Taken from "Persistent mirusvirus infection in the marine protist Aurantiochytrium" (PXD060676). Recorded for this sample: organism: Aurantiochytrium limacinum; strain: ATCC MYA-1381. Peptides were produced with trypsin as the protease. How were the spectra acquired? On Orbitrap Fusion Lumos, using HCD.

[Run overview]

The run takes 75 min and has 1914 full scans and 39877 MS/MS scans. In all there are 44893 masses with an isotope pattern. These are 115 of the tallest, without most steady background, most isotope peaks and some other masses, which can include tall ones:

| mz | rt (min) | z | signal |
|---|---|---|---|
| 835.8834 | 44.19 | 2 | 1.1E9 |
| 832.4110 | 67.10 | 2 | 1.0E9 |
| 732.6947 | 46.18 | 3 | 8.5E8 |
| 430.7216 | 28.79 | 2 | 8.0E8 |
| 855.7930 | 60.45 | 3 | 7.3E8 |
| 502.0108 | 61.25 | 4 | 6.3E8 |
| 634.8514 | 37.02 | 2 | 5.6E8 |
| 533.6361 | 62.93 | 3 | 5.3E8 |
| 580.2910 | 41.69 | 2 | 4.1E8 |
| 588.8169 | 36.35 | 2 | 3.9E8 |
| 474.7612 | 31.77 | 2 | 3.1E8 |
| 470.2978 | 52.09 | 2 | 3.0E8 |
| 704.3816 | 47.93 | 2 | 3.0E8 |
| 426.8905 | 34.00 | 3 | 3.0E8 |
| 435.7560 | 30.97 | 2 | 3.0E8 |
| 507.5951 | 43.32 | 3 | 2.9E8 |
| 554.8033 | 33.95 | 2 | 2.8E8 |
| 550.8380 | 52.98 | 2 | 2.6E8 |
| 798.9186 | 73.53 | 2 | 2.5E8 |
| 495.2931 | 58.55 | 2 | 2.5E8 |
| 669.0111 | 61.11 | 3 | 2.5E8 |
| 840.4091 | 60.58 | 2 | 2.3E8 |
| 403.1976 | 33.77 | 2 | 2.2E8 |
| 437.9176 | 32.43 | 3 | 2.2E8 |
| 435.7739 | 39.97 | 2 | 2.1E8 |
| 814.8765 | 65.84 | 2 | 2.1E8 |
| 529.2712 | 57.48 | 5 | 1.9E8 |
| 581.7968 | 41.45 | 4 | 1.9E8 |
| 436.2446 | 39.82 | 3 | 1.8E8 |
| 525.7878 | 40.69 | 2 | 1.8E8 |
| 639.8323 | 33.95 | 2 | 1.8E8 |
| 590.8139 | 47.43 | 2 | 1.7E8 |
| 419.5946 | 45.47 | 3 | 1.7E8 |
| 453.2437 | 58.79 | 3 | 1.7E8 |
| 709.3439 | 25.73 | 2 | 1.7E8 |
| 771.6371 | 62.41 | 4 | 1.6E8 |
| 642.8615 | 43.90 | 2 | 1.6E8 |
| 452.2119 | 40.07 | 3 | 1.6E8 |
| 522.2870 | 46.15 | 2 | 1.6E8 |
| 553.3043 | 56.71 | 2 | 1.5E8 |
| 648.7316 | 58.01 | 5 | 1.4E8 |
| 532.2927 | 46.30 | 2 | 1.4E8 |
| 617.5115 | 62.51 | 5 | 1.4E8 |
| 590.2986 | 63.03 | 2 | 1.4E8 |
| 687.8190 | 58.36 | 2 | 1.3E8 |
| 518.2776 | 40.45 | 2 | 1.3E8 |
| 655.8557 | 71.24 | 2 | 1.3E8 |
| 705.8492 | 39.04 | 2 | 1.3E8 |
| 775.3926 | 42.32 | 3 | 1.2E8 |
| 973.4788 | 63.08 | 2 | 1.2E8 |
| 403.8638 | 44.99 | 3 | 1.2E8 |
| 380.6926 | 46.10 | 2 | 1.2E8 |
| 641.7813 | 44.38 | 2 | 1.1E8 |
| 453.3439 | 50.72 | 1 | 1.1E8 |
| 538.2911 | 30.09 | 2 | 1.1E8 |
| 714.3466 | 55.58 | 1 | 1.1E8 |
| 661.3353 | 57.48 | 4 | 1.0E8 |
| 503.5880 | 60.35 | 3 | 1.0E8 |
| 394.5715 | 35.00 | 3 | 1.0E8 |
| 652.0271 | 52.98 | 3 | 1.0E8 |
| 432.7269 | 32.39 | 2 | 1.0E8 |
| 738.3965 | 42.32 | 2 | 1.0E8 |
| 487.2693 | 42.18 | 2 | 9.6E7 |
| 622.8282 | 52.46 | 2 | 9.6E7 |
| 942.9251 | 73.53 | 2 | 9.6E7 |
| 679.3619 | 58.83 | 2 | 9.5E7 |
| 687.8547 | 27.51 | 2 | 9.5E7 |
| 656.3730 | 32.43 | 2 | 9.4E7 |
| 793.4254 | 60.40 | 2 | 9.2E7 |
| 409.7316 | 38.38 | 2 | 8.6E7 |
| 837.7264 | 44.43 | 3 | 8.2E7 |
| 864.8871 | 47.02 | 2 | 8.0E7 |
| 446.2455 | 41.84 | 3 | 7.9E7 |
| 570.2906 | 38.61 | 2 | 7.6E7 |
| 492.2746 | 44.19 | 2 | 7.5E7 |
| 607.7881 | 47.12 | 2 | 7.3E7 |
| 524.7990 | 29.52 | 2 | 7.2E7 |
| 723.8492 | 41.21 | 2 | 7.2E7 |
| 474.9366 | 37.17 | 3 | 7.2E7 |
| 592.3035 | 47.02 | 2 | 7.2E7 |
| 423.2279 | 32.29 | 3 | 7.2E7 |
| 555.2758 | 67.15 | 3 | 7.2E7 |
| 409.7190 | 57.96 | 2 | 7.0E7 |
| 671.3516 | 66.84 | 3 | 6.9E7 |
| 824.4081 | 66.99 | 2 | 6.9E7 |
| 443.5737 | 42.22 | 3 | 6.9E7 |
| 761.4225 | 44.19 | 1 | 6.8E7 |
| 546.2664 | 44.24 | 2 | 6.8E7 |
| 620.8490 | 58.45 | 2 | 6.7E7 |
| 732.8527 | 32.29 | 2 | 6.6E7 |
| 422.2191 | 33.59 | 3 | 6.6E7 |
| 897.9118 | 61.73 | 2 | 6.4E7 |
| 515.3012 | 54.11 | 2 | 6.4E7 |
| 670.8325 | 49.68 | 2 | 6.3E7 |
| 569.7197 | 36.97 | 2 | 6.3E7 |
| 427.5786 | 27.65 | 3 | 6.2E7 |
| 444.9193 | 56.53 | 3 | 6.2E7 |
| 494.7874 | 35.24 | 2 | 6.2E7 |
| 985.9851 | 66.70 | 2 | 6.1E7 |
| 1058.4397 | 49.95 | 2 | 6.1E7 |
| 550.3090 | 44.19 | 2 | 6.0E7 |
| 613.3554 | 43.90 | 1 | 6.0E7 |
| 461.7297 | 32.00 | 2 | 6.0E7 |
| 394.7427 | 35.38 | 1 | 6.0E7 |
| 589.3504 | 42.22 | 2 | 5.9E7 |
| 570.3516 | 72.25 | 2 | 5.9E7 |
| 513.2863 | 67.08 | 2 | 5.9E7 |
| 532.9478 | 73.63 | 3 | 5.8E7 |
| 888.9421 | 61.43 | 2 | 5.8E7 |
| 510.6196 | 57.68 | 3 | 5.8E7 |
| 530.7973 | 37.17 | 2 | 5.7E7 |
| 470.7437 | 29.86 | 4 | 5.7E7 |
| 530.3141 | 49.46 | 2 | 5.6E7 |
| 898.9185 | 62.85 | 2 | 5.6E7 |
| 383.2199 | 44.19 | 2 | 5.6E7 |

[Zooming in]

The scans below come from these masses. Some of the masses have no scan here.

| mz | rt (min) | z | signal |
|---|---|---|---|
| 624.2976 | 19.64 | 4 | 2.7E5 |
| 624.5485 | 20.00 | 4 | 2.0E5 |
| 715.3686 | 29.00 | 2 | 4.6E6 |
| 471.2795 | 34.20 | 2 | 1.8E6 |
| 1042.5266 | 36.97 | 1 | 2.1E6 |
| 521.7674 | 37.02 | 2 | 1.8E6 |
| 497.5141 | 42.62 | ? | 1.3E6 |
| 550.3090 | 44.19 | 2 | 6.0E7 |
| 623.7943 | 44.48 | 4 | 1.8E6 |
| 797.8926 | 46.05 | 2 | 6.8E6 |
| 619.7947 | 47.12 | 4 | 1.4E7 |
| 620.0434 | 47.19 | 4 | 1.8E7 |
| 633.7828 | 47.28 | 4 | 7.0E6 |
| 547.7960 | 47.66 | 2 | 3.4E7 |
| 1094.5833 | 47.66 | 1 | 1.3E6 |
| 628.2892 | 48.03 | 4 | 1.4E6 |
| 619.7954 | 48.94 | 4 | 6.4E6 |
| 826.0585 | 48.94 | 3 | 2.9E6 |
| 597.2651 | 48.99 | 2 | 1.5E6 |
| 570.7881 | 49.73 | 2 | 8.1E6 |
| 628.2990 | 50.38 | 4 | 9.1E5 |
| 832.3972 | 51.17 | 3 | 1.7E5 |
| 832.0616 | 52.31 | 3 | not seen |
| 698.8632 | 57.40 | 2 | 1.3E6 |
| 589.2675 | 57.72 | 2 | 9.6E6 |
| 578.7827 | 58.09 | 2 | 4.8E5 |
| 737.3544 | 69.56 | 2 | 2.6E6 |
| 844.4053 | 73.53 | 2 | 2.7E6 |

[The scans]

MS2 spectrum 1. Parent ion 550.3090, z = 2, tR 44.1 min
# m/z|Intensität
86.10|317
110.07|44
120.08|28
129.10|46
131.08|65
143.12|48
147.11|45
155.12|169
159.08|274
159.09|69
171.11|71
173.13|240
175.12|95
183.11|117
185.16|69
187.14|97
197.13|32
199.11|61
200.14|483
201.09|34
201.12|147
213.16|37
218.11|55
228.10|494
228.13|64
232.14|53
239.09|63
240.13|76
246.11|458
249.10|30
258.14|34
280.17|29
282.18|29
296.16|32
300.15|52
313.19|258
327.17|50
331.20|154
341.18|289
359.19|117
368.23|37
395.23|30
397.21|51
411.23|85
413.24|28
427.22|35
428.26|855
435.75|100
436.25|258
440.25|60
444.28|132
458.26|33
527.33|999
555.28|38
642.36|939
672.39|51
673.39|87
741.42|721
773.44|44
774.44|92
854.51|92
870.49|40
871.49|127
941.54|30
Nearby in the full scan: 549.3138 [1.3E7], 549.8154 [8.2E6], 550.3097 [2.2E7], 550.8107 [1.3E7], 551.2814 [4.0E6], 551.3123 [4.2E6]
Explained peaks: 527.33 y5 | 642.36 y6 | 428.26 y4 | 741.42 y7 | 228.10 b3-H2O | 246.11 b3 | 86.10 imm. L/I | 341.18 b4-H2O | 159.08 b2 | 173.13 internal SI-CO | 331.20 a4 | 201.12 internal SI | 359.19 b4 | 183.11 internal SI-H2O | 175.12 y1 | 854.51 y8 | 411.23 y4-NH3 | 240.13 internal GSI-H2O | 185.16 internal IV-CO | 131.08 a2 | 440.25 b5-H2O | 218.11 a3 | 232.14 y2 | 555.28 b6-H2O | 213.16 internal IV | 258.14 internal GSI | 458.26 b5 | 197.13 internal VP | 941.54 y9
Best match: TGSIVDVPVGR [99%]

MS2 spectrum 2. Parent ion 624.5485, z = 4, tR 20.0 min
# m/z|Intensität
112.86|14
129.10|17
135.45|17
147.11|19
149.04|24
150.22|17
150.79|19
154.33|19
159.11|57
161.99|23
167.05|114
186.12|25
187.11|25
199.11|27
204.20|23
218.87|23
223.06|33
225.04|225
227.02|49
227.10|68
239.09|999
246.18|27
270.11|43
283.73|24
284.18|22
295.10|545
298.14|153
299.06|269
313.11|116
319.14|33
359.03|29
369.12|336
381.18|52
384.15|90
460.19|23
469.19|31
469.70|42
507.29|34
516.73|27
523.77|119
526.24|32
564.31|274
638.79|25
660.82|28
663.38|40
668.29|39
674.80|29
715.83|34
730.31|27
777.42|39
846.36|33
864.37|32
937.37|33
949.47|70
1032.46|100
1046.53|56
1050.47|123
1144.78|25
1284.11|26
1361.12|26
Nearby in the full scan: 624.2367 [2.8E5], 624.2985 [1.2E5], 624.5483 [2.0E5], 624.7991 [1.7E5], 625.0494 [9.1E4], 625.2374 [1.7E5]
Explained peaks: 564.31 y5 | 298.14 b3-H2O | 1050.47 b9 | 523.77 y10^2+ | 1032.46 b9-H2O | 384.15 internal PGDN | 949.47 y9 | 159.11 a2 | 1046.53 y10 | 270.11 internal PGD | 469.70 b8^2+ isotope | 663.38 y6 | 777.42 y7 | 507.29 y4 | 319.14 internal GFN | 469.19 b8^2+ | 516.73 b9-H2O^2+ | 246.18 y2 | 187.11 b2 | 638.79 b11^2+ | 460.19 b8-H2O^2+ | 147.11 y1 | 129.10 y1-H2O
Best match: SVEMHHESIPEATPGDNVGFNVK as its M+1 isotope [99%]

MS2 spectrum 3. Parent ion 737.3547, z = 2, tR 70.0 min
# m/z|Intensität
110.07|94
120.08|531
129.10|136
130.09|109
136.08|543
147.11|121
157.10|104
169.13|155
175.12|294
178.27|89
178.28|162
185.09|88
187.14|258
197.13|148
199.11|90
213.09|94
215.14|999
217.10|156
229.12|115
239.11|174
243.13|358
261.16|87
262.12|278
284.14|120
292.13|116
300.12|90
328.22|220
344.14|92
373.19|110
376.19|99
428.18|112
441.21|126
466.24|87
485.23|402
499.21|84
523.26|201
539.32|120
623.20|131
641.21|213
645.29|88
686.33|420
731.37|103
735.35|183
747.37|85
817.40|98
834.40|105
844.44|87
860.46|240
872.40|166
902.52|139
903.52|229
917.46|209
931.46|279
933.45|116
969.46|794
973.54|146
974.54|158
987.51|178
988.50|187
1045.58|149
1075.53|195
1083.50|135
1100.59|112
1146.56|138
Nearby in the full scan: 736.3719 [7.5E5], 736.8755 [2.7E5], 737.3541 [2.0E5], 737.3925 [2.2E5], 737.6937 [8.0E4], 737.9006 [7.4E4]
Explained peaks: 215.14 a2 | 969.46 y7 | 136.08 imm. Y | 120.08 imm. F | 686.33 y5 | 485.23 y7^2+ | 243.13 b2 | 175.12 y1 | 523.26 y4 | 872.40 y6 | 1083.50 y8
Best match: EIFNPWYNAYR as its M+1 isotope [99%]

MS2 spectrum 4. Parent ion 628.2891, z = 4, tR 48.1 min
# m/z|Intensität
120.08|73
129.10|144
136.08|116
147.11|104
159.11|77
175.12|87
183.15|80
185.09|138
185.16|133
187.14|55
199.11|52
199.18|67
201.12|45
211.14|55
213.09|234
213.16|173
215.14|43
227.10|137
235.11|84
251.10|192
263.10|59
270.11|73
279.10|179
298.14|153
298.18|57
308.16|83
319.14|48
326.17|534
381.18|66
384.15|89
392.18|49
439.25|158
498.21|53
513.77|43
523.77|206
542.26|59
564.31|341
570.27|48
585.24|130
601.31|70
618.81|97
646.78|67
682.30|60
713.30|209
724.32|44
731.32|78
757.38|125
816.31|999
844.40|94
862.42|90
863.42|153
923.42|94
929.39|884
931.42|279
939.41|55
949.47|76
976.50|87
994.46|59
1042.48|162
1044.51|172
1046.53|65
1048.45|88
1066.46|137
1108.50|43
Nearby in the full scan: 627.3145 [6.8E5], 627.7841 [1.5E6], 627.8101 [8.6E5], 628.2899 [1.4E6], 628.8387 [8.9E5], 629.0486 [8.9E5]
Explained peaks: 564.31 y5 | 523.77 y10^2+ | 298.14 b3-H2O | 129.10 y1-H2O | 1066.46 b9 | 147.11 y1 | 1048.45 b9-H2O | 159.11 a2 | 949.47 y9 | 120.08 imm. F | 646.78 b11^2+ | 1046.53 y10 | 682.30 b12^2+
Best match: SVEM(+15.99)HHESIPEATPGDNVGFNVK [75%]; SVEMH(+15.99)HESIPEATPGDNVGFNVK [10%]; SVEMHH(+15.99)ESIPEATPGDNVGFNVK [10%]
The fragments leave the site open.

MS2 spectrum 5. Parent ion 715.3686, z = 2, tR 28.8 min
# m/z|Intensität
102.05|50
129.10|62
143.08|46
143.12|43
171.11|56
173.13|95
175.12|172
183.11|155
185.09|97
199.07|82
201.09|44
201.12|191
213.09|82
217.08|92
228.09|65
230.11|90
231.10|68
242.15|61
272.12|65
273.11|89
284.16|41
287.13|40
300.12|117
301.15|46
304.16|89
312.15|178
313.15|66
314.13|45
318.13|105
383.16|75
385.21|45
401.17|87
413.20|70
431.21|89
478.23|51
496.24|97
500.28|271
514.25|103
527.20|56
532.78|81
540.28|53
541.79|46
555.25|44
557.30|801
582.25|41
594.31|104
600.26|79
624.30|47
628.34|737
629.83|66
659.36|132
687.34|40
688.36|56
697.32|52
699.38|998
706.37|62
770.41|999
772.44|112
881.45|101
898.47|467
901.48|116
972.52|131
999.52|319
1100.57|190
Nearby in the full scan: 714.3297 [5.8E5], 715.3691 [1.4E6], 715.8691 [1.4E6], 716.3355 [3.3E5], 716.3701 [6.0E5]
Explained peaks: no ion series assigned
Best match: not identified

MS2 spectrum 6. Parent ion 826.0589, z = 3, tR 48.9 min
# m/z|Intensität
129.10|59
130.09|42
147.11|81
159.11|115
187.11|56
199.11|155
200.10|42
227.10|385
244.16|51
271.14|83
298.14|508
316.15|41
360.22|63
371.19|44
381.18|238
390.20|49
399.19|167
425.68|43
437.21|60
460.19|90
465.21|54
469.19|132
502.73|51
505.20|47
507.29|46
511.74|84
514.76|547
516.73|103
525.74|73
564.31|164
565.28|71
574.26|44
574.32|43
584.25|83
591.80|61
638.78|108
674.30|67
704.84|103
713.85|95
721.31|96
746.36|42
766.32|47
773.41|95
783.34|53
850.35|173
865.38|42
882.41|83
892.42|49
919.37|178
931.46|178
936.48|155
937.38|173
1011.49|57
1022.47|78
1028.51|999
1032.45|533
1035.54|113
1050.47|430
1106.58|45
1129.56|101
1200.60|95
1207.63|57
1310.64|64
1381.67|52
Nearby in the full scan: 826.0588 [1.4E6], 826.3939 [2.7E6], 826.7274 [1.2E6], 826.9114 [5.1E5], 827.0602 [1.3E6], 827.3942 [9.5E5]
Explained peaks: 1028.51 y10 | 514.76 y10^2+ | 1032.45 b9-H2O | 298.14 b3-H2O | 1050.47 b9 | 227.10 internal PE | 919.37 b8-H2O | 931.46 y9 | 937.38 b8 | 850.35 b7 | 399.19 internal PEAT | 564.31 y5 | 199.11 internal TP | 469.19 b8^2+ | 159.11 a2 | 638.78 b11^2+ | 516.73 b9-H2O^2+ | 704.84 y14-H2O^2+ | 1129.56 y11 | 721.31 b6 | 713.85 y14^2+ | 1200.60 y12 | 460.19 b8-H2O^2+ | 584.25 b5 | 271.14 internal NVG | 147.11 y1 | 1022.47 a9 | 525.74 b9^2+ | 565.28 y11^2+ | 674.30 b12^2+ | 360.22 y3 | 591.80 y12-H2O^2+ | 129.10 y1-H2O | 1011.49 y10-NH3 | 187.11 b2 | 465.21 internal PGD(-18.01)NV | 507.29 y4 | 574.26 b10^2+ | 425.68 b7^2+ | 130.09 y1-NH3 | 316.15 b3
Best match: SVEMHHESIPEATPGD(-18.01)NVGFNVK [85%]

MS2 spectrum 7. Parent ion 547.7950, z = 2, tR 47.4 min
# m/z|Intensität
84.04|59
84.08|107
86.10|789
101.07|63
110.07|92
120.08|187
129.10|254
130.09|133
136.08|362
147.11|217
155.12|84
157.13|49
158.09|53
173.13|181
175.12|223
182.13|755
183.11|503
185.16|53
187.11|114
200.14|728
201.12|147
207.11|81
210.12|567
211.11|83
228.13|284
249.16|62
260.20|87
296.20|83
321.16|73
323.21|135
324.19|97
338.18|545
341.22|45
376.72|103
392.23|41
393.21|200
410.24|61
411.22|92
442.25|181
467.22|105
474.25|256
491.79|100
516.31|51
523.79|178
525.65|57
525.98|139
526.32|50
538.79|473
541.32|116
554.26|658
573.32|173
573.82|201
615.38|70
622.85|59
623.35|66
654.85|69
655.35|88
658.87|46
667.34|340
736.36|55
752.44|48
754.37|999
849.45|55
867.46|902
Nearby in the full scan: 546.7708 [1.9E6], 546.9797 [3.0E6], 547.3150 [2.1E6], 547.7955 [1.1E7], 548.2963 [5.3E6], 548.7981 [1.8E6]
Explained peaks: 754.37 y6 | 867.46 y7 | 86.10 imm. L/I | 200.14 a2 | 554.26 y4 | 210.12 b2-H2O | 338.18 y2 | 183.11 internal IS-H2O | 538.79 parent-H2O^2+ | 136.08 imm. Y | 667.34 y5 | 228.13 b2 | 175.12 y1 | 173.13 internal IS-CO | 201.12 internal IS | 323.21 b3-H2O | 467.22 y3 | 324.19 b3-NH3 | 411.22 b4-NH3 | 211.11 b2-NH3 | 321.16 y2-NH3 | 101.07 a1 | 410.24 b4-H2O | 84.04 imm. E-H2O | 736.36 y6-H2O | 849.45 y7-H2O | 158.09 y1-NH3 | 341.22 b3
Best match: QVISLSEYR [99%]

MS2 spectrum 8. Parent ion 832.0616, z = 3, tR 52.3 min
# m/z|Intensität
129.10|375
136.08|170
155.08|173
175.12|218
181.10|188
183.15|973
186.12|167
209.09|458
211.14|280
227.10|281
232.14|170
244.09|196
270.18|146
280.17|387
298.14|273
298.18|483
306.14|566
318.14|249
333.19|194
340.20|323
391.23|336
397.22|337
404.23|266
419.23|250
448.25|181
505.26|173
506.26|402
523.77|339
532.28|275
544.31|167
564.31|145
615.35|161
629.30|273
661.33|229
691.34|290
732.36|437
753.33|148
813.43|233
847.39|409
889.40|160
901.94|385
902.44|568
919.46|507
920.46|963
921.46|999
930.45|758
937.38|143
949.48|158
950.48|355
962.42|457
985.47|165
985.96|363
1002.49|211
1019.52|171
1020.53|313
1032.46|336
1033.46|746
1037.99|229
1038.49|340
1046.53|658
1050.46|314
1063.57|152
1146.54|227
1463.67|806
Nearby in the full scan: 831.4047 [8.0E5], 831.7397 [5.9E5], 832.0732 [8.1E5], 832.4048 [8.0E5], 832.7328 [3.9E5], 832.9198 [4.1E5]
Against scan 6, the neutral mass is about 18.01 Da heavier. The peaks in common include that scan's b8, b9 and y5. Moved by the same mass, divided by the ion's charge: that scan's y9 to 949.48, y10 to 1046.53, y10^2+ to 523.77.
Explained peaks: 1046.53 y10 | 129.10 y1-H2O | 523.77 y10^2+ | 1032.46 b9-H2O | 1050.46 b9 | 298.14 b3-H2O | 949.48 y9 | 564.31 y5 | 937.38 b8
Best match: SVEMHHESIPEATPGDNVGFNVK [60%]

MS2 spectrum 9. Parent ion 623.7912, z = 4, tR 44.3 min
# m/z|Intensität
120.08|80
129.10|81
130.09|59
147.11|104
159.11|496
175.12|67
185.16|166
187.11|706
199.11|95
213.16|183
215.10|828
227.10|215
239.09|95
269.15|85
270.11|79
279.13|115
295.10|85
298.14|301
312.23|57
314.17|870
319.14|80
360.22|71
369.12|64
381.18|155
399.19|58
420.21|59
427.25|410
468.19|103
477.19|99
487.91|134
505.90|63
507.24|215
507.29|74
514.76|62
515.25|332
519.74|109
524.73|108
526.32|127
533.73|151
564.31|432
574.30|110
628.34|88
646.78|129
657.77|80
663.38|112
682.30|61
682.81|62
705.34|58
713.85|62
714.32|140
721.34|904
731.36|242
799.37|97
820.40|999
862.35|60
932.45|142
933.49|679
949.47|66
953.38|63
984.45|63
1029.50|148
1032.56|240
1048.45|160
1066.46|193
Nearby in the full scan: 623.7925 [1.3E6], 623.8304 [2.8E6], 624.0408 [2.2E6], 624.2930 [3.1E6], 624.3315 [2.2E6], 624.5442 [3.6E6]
Explained peaks: 187.11 b2 | 159.11 a2 | 564.31 y5 | 515.25 y10-NH3^2+ | 298.14 b3-H2O | 1066.46 b9 | 1048.45 b9-H2O | 381.18 internal PEAT(-18.01) | 533.73 b9^2+ | 1029.50 y10-NH3 | 932.45 y9-NH3 | 646.78 b11^2+ | 663.38 y6 | 524.73 b9-H2O^2+ | 147.11 y1 | 468.19 b8-H2O^2+ | 477.19 b8^2+ | 129.10 y1-H2O | 120.08 imm. F | 319.14 internal GFN | 270.11 internal PGD | 507.29 y4 | 360.22 y3 | 949.47 y9 | 953.38 b8 | 514.76 y10-H2O^2+ | 682.81 b12^2+ isotope | 713.85 y14^2+ | 682.30 b12^2+ | 130.09 y1-NH3 | 705.34 y14-NH3^2+ | 399.19 b4-CH4SO
Best match: SVEM(+15.99)HHESIPEAT(-18.01)PGDNVGFNVK [45%]; SVEM(+15.99)HHESIPEATPGD(-18.01)NVGFNVK [30%]
The fragments leave the site open.

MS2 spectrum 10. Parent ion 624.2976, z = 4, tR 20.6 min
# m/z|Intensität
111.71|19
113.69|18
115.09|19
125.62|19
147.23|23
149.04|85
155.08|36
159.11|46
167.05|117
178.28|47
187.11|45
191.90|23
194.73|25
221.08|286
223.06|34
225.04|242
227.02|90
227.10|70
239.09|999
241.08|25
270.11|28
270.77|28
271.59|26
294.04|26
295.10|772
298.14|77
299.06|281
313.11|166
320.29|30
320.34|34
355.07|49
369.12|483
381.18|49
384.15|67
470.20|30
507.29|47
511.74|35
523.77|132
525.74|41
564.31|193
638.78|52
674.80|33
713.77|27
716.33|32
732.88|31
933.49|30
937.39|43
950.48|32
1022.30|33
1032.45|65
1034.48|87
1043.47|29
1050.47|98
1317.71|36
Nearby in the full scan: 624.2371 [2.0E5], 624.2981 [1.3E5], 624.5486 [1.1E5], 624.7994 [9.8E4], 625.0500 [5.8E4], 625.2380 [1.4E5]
Against scan 6, the neutral mass is about 18.01 Da heavier. Shared peaks include that scan's b2, b8, b9, b9^2+, b11^2+, y4 and y5. Shifted by that mass, divided by the ion's charge: scan 6's y10^2+ to 523.77.
Explained peaks: 564.31 y5 | 523.77 y10^2+ | 1050.47 b9 | 298.14 b3-H2O | 1032.45 b9-H2O | 638.78 b11^2+ | 507.29 y4 | 159.11 a2 | 187.11 b2 | 937.39 b8 | 525.74 b9^2+
Best match: SVEMHHESIPEATPGDNVGFNVK [90%]

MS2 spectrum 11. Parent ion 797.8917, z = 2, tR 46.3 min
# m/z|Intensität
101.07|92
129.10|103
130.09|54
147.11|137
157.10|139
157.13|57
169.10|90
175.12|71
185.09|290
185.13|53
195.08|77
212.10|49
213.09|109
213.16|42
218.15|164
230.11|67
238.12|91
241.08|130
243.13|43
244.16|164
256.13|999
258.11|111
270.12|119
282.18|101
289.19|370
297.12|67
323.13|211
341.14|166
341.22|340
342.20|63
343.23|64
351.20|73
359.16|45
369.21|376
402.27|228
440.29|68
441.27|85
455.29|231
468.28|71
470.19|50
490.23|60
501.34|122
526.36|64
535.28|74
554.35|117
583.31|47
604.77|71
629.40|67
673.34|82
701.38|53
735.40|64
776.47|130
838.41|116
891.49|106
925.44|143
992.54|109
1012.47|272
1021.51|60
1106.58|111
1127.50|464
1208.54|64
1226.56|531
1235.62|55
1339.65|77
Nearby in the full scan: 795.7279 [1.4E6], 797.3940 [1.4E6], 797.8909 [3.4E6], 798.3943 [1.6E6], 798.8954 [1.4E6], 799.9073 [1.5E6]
Explained peaks: 289.19 y3 | 341.22 internal QVI | 402.27 y4 | 341.14 b3-H2O | 218.15 y2 | 147.11 y1 | 776.47 y7 | 501.34 y5 | 1106.58 y10 | 213.09 b2-H2O | 992.54 y9 | 891.49 y8 | 129.10 y1-H2O | 101.07 imm. Q | 673.34 y12-H2O^2+ | 629.40 y6 | 490.23 internal DFQV | 1235.62 y11 | 130.09 y1-NH3 | 470.19 b4-H2O | 359.16 b3
Best match: ETQENTDFQVIAAK as its M+1 isotope [99%]

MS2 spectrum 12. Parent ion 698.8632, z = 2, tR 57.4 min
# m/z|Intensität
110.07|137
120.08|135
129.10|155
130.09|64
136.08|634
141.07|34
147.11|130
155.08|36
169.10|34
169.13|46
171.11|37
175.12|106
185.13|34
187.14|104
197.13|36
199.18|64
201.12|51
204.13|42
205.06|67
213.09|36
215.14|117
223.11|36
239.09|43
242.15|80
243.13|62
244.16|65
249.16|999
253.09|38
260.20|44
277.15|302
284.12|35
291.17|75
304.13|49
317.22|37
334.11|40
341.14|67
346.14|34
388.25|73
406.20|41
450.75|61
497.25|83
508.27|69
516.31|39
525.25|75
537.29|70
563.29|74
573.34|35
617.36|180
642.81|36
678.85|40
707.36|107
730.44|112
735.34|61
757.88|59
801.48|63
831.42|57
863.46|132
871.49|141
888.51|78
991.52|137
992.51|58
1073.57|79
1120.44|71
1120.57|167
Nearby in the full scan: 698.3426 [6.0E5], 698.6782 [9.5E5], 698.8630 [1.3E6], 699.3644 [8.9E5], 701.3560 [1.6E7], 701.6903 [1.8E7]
Explained peaks: 249.16 a2 | 136.08 imm. Y | 277.15 b2 | 617.36 y6 | 1120.57 y11 | 129.10 y1-H2O | 871.49 y9-NH3 | 991.52 y10 | 147.11 y1 | 215.14 internal LT | 730.44 y7 | 187.14 internal LT-CO | 242.15 internal AGL | 888.51 y9 | 388.25 y4 | 130.09 y1-NH3 | 801.48 y8 | 243.13 internal LE | 260.20 y2 | 406.20 b3 | 516.31 y5 | 317.22 y3 | 171.11 internal GL | 197.13 internal LT-H2O | 185.13 internal AL | 346.14 internal LEC
Best match: YLECSALTQAGLK [99%]

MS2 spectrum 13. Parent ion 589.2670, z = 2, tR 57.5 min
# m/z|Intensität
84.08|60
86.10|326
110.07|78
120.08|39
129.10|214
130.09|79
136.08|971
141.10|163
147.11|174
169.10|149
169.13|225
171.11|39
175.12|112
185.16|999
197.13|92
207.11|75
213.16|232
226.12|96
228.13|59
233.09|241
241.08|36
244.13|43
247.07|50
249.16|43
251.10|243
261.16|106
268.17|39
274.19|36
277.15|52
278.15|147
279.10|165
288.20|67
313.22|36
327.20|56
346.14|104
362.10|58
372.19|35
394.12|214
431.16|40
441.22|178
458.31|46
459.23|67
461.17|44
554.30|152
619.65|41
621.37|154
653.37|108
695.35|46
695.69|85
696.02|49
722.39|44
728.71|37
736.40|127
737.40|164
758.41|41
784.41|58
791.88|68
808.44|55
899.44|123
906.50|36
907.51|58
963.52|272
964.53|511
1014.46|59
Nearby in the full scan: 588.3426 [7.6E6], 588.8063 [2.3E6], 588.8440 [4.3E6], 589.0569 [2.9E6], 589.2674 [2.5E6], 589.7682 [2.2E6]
Explained peaks: 136.08 imm. Y | 86.10 imm. L/I | 251.10 a2 | 394.12 b3 | 129.10 y1-H2O | 441.22 y3 | 147.11 y1 | 279.10 b2 | 554.30 y4 | 278.15 y2 | 899.44 y7 | 653.37 y5 | 346.14 internal DMV | 130.09 y1-NH3 | 459.23 internal DMVL | 84.08 imm. K-NH3 | 1014.46 y8 | 362.10 internal DDM | 784.41 y6 | 461.17 internal DDMV
Best match: YDDMVLYMK [99%]

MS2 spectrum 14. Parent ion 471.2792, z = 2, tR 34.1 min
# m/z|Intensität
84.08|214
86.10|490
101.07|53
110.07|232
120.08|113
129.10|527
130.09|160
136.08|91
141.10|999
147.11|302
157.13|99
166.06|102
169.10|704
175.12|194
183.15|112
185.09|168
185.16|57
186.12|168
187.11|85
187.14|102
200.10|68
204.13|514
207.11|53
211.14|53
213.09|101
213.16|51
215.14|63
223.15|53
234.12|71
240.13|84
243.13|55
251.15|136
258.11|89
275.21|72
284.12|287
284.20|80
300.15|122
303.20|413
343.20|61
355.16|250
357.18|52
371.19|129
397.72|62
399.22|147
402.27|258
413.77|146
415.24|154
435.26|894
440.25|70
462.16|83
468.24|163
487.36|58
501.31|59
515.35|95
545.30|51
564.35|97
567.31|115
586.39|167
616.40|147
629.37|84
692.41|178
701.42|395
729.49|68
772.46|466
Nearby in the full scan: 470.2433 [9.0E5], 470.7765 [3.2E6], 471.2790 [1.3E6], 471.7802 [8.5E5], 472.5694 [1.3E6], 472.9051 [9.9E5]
Explained peaks: 141.10 a2 | 435.26 y9^2+ | 169.10 b2 | 129.10 y1-H2O | 204.13 y2 | 86.10 imm. L/I | 772.46 y8 | 303.20 y3 | 701.42 y7 | 147.11 y1 | 284.12 internal PAD | 402.27 y4 | 355.16 b4 | 84.08 imm. K-NH3 | 186.12 y2-H2O | 586.39 y6 | 468.24 internal PADAI | 130.09 y1-NH3 | 399.22 internal DAIV | 371.19 internal ADAI | 300.15 internal DAI | 567.31 internal PADAIV | 515.35 y5 | 258.11 internal ADA | 187.11 y2-NH3 | 240.13 b3 | 284.20 internal AIV | 185.16 internal IV-CO | 213.16 internal IV
Best match: APADAIVVGK as its M+1 isotope [99%]

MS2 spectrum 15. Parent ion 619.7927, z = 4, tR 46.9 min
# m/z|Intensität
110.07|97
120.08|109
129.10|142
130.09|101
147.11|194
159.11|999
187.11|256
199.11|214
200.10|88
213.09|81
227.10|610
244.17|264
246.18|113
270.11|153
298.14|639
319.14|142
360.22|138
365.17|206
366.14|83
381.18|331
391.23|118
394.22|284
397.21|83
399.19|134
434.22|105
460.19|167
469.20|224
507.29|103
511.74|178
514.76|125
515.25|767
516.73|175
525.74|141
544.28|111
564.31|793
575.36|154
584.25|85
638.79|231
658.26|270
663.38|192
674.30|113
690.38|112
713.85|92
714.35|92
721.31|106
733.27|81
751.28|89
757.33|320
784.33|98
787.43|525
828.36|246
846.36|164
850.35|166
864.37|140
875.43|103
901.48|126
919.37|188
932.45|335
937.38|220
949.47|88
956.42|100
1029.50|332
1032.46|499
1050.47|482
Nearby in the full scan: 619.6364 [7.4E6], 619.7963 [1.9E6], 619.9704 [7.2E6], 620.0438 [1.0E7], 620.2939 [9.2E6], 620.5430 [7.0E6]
Explained peaks: 159.11 a2 | 564.31 y5 | 515.25 y10-NH3^2+ | 298.14 b3-H2O | 227.10 internal PE | 1032.46 b9-H2O | 1050.47 b9 | 932.45 y9-NH3 | 1029.50 y10-NH3 | 381.18 internal PEAT(-18.01) | 187.11 b2 | 638.79 b11^2+ | 469.20 b8^2+ | 937.38 b8 | 199.11 internal PE-CO | 147.11 y1 | 663.38 y6 | 919.37 b8-H2O | 516.73 b9-H2O^2+ | 460.19 b8-H2O^2+ | 850.35 b7 | 270.11 internal PGD | 129.10 y1-H2O | 319.14 internal GFN | 525.74 b9^2+ | 360.22 y3 | 514.76 y10-H2O^2+ | 674.30 b12^2+ | 246.18 y2 | 120.08 imm. F | 721.31 b6 | 875.43 y8-NH3 | 507.29 y4 | 130.09 y1-NH3 | 110.07 imm. H | 714.35 y14^2+ isotope | 713.85 y14^2+ | 949.47 y9 | 584.25 b5
Best match: SVEMHHESIPEAT(-18.01)PGDNVGFNVK [40%]; SVEMHHESIPEATPGD(-18.01)NVGFNVK [30%]
The fragments leave the site open.

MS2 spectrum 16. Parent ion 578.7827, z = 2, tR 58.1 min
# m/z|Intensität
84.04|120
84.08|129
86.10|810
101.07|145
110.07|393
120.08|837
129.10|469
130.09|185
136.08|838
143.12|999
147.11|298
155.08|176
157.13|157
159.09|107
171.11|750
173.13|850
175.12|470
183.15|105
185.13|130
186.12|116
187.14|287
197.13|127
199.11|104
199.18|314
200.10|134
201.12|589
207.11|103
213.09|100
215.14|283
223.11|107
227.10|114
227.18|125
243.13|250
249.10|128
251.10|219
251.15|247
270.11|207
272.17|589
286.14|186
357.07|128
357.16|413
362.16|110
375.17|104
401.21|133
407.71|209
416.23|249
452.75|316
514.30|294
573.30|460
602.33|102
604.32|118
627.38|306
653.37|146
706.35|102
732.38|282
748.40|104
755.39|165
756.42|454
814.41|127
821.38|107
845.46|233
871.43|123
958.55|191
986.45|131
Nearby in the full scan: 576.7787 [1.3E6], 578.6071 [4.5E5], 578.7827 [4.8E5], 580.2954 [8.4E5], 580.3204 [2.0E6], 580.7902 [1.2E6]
Explained peaks: 143.12 a2 | 120.08 imm. F | 86.10 imm. L/I | 171.11 b2 | 110.07 imm. H | 416.23 y3 | 407.71 y7^2+ | 270.11 internal DGP | 286.14 b3 | 986.45 y9 | 814.41 y7 | 871.43 y8 | 602.33 y5
Best match: VADGPDSVHLF [65%]

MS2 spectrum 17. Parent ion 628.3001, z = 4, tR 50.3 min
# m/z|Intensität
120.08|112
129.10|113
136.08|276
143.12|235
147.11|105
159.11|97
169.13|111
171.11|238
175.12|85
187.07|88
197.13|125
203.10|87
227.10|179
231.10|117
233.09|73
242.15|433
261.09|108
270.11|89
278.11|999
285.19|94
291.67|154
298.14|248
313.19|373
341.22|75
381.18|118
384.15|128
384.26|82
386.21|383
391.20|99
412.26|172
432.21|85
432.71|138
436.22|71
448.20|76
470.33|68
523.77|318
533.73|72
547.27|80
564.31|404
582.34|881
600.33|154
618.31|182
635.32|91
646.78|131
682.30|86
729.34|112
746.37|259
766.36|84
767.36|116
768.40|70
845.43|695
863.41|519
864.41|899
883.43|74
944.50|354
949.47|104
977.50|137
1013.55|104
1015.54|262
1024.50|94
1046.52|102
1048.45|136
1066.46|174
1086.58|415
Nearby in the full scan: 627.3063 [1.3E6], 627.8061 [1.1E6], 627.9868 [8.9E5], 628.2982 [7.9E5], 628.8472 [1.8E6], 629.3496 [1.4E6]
Against scan 10, the neutral mass is about 16.01 Da heavier. The peaks in common include that scan's y5 and y10^2+. Moved by the same mass, divided by the ion's charge: scan 10's b9 to 1066.46, b9^2+ to 533.73, b11^2+ to 646.78.
Explained peaks: 564.31 y5 | 523.77 y10^2+ | 298.14 b3-H2O | 1066.46 b9 | 1048.45 b9-H2O | 646.78 b11^2+ | 129.10 y1-H2O | 120.08 imm. F | 147.11 y1 | 949.47 y9 | 1046.52 y10 | 159.11 a2 | 1024.50 y19^2+ | 682.30 b12^2+ | 533.73 b9^2+
Best match: SVEM(+15.99)HHESIPEATPGDNVGFNVK [80%]; SVEMH(+15.99)HESIPEATPGDNVGFNVK [5%]; SVEMHH(+15.99)ESIPEATPGDNVGFNVK [5%]
The fragments leave the site open.

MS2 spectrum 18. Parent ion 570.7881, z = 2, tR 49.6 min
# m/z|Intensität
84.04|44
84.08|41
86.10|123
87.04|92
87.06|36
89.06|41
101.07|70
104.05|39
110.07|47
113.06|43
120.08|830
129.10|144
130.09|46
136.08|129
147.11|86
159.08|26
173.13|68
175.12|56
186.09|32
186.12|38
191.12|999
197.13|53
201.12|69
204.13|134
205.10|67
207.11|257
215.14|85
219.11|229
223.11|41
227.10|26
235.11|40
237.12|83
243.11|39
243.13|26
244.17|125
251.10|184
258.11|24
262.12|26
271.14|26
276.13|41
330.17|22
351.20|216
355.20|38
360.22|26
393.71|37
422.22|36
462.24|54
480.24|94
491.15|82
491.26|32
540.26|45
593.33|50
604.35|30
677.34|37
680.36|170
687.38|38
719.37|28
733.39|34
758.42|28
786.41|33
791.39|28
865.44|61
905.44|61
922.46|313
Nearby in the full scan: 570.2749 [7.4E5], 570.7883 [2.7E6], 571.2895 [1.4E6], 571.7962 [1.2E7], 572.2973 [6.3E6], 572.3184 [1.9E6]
Explained peaks: no ion series assigned
Best match: not identified

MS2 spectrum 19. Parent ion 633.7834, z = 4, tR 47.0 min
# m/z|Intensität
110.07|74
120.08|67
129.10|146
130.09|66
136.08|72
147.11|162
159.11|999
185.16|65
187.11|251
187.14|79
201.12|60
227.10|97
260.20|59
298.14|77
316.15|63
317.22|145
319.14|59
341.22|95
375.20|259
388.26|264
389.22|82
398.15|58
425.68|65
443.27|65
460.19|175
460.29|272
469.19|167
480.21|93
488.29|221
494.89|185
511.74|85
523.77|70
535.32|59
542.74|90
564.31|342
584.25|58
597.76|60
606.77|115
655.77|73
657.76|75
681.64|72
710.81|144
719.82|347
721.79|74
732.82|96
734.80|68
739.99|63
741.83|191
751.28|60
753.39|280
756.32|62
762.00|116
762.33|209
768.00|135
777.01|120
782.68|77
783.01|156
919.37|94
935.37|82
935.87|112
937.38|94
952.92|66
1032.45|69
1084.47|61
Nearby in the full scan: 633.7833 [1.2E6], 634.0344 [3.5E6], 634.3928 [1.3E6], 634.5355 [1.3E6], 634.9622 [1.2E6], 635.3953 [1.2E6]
Against scan 10, the neutral mass is about 37.94 Da heavier. Shared peaks include that scan's b2, b8, y5 and y10^2+. Shifted by that mass, divided by the ion's charge: that scan's b11^2+ to 657.76.
Explained peaks: 159.11 a2 | 564.31 y5 | 187.11 b2 | 741.83 y14^2+ | 460.19 b8-H2O^2+ | 469.19 b8^2+ | 147.11 y1 | 783.01 y21^3+ isotope | 129.10 y1-H2O | 935.87 b17^2+ isotope | 732.82 y14-H2O^2+ | 937.38 b8 | 919.37 b8-H2O | 935.37 b17^2+ | 389.22 y7^2+ | 782.68 y21^3+ | 298.14 b3-H2O | 657.76 b11^2+ | 110.07 imm. H | 523.77 y10^2+ | 1032.45 b9-H2O | 734.80 b13-H2O^2+ | 120.08 imm. F | 130.09 y1-NH3 | 425.68 b7^2+ | 316.15 b3 | 201.12 internal SI | 319.14 internal GFN | 398.15 internal EMH | 584.25 b5
Best match: SVEMHHESIPEATPGDNVGFNVK with a calcium ion in place of two protons (+37.947 Da); the site is not settled [90%]

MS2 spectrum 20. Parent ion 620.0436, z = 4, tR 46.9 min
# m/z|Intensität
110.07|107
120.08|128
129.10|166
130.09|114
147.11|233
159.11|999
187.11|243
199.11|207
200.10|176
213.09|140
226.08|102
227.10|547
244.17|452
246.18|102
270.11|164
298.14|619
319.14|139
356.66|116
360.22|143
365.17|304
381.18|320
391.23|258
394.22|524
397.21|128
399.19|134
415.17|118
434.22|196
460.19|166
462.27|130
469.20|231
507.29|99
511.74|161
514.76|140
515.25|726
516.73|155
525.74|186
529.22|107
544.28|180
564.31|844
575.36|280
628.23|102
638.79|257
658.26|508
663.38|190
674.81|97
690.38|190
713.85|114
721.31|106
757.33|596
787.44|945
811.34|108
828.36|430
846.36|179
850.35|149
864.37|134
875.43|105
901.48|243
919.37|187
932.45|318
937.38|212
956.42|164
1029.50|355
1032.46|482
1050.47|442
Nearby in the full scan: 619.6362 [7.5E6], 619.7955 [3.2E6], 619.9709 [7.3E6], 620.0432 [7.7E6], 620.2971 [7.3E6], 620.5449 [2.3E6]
Compared with scan 10, this peptide measures about 17.02 Da lighter. Shared peaks include that scan's b2, b8, b9, b9^2+, b11^2+, y4 and y5. Moved by the same mass, divided by the ion's charge: that scan's y10^2+ to 515.25.
Explained peaks: 159.11 a2 | 564.31 y5 | 515.25 y10^2+ | 298.14 b3-H2O | 227.10 internal PE | 1032.46 b9-H2O | 1050.47 b9 | 1029.50 y10 | 932.45 y9 | 638.79 b11^2+ | 187.11 b2 | 147.11 y1 | 469.20 b8^2+ | 937.38 b8 | 199.11 internal TP | 663.38 y6 | 919.37 b8-H2O | 525.74 b9^2+ | 129.10 y1-H2O | 460.19 b8-H2O^2+ | 270.11 internal PGD | 516.73 b9-H2O^2+ | 850.35 b7 | 360.22 y3 | 319.14 internal GFN | 399.19 internal PEAT | 120.08 imm. F | 130.09 y1-NH3 | 110.07 imm. H | 721.31 b6 | 875.43 y8 | 246.18 y2 | 507.29 y4
Best match: SVEMHHESIPEATPGDN(-17.03)VGFNVK [70%]

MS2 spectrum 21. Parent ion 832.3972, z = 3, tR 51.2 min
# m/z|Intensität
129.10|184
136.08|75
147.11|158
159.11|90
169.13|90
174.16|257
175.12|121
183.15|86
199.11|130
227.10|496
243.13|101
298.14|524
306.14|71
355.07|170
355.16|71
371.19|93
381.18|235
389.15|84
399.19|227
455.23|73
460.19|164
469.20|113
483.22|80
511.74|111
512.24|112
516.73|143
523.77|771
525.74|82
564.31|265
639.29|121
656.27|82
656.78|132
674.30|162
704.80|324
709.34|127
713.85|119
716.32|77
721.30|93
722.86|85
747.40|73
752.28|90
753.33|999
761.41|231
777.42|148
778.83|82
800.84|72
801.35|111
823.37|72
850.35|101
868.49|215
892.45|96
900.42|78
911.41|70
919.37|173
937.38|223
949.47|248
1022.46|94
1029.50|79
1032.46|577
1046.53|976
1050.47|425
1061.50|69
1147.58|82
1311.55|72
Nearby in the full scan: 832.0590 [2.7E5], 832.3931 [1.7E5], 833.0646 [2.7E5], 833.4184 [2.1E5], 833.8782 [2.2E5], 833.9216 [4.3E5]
Explained peaks: 1046.53 y10 | 523.77 y10^2+ | 1032.46 b9-H2O | 298.14 b3-H2O | 227.10 internal PE | 1050.47 b9 | 564.31 y5 | 949.47 y9 | 399.19 internal PEAT | 937.38 b8 | 129.10 y1-H2O | 919.37 b8-H2O | 460.19 b8-H2O^2+ | 674.30 b12^2+ | 147.11 y1 | 777.42 y7 | 516.73 b9-H2O^2+ | 199.11 internal TP | 713.85 y14-H2O^2+ | 469.20 b8^2+ | 850.35 b7 | 892.45 y8 | 1022.46 a9 | 721.30 b6 | 159.11 a2 | 722.86 y14^2+ | 1147.58 y11 | 525.74 b9^2+ | 483.22 internal PGDNV | 1029.50 y10-NH3
Best match: SVEMHHESIPEATPGDNVGFNVK as its M+1 isotope [99%]

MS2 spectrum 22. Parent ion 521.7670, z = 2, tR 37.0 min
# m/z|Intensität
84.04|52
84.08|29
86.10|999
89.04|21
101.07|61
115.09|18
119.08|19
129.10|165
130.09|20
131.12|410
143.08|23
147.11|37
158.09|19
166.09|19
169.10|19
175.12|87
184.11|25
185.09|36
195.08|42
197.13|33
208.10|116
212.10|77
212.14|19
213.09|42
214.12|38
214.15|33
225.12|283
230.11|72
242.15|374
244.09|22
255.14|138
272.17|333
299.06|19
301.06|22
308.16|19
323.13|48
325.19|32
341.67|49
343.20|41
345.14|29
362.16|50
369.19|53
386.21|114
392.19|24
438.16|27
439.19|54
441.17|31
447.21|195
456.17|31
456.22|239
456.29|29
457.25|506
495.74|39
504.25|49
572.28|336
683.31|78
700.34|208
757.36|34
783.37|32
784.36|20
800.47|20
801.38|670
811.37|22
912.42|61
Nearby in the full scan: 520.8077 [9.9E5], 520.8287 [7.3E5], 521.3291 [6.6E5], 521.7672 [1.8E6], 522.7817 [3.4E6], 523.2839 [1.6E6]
Explained peaks: 86.10 imm. L/I | 801.38 y7 | 457.25 y4 | 242.15 b2 | 572.28 y5 | 272.17 y2 | 225.12 b2-NH3 | 456.22 y8-H2O^2+ | 700.34 y6 | 255.14 y2-NH3 | 386.21 y3 | 175.12 y1 | 683.31 y6-NH3 | 212.10 internal NP | 230.11 internal QT | 912.42 y8-NH3 | 101.07 imm. Q | 369.19 y3-NH3 | 84.04 imm. Q-NH3 | 341.67 y6-H2O^2+ | 343.20 b3 | 214.15 a2 | 325.19 b3-H2O | 783.37 y7-H2O | 345.14 internal TQD | 184.11 internal NP-CO | 392.19 y7-H2O^2+ | 244.09 internal QD | 784.36 y7-NH3 | 158.09 y1-NH3
Best match: IQTQDANPR [99%]

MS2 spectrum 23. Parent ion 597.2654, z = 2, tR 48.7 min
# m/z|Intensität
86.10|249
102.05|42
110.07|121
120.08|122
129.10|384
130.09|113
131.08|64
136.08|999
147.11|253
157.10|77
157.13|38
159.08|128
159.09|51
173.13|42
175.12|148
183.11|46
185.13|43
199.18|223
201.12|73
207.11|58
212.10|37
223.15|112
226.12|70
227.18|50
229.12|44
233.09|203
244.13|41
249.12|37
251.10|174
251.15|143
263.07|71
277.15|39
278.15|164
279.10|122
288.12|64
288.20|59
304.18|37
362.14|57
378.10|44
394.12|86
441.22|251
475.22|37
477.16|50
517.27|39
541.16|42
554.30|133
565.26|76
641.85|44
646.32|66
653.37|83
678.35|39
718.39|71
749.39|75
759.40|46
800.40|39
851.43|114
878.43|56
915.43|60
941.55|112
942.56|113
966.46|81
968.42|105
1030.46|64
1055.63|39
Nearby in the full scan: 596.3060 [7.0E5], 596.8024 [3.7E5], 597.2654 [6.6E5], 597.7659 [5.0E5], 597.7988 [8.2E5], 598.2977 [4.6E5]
Relative to scan 13, the neutral mass is about 16.00 Da heavier. The peaks in common include scan 13's b2, b3, y1, y2, y3, y4 and y5. Shifted by that mass: that scan's y6 to 800.40, y7 to 915.43, y8 to 1030.46.
Explained peaks: 136.08 imm. Y | 129.10 y1-H2O | 147.11 y1 | 441.22 y3 | 86.10 imm. L/I | 251.10 a2 | 278.15 y2 | 554.30 y4 | 279.10 b2 | 851.43 y7-CH4SO | 130.09 y1-NH3 | 394.12 b3 | 653.37 y5 | 966.46 y8-CH4SO | 565.26 parent-CH4SO^2+ | 263.07 internal DM(+15.99) | 1030.46 y8 | 915.43 y7 | 362.14 internal DM(+15.99)V | 477.16 b4-CH4SO | 378.10 internal DDM(+15.99) | 541.16 b4 | 277.15 internal LY | 800.40 y6 | 475.22 internal DM(+15.99)VL
Best match: YDDM(+15.99)VLYMK [99%]

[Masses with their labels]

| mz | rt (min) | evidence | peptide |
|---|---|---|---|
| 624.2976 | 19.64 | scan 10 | SVEMHHESIPEATPGDNVGFNVK |
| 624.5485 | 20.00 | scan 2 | SVEMHHESIPEATPGDNVGFNVK as its M+1 isotope |
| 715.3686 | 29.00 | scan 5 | not assigned |
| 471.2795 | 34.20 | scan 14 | APADAIVVGK as its M+1 isotope |
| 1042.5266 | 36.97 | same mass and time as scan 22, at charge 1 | IQTQDANPR |
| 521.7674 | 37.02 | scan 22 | IQTQDANPR |
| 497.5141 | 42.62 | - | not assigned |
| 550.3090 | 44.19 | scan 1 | TGSIVDVPVGR |
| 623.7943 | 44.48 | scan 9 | SVEM(+15.99)HHESIPEAT(-18.01)PGDNVGFNVK (only a guess) |
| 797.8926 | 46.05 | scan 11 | ETQENTDFQVIAAK as its M+1 isotope |
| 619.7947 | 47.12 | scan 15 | SVEMHHESIPEAT(-18.01)PGDNVGFNVK (only a guess) |
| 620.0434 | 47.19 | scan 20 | SVEMHHESIPEATPGDN(-17.03)VGFNVK (uncertain) |
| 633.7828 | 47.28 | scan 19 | SVEMHHESIPEATPGDNVGFNVK, carrying a calcium ion in place of two protons (+37.947 Da) at an undetermined site |
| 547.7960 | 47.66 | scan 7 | QVISLSEYR |
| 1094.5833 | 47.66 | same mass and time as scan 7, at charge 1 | QVISLSEYR |
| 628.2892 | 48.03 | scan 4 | SVEM(+15.99)HHESIPEATPGDNVGFNVK (site uncertain) |
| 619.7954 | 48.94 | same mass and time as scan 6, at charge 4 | SVEMHHESIPEATPGD(-18.01)NVGFNVK |
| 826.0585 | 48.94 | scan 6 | SVEMHHESIPEATPGD(-18.01)NVGFNVK |
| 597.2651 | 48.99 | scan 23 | YDDM(+15.99)VLYMK |
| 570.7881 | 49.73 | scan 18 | not assigned |
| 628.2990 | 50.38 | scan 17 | SVEM(+15.99)HHESIPEATPGDNVGFNVK (site uncertain) |
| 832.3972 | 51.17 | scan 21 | SVEMHHESIPEATPGDNVGFNVK as its M+1 isotope |
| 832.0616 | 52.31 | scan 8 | SVEMHHESIPEATPGDNVGFNVK (uncertain) |
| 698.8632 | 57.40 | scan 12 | YLECSALTQAGLK |
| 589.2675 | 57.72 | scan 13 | YDDMVLYMK |
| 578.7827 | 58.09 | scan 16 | VADGPDSVHLF (uncertain) |
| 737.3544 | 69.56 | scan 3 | EIFNPWYNAYR as its M+1 isotope |
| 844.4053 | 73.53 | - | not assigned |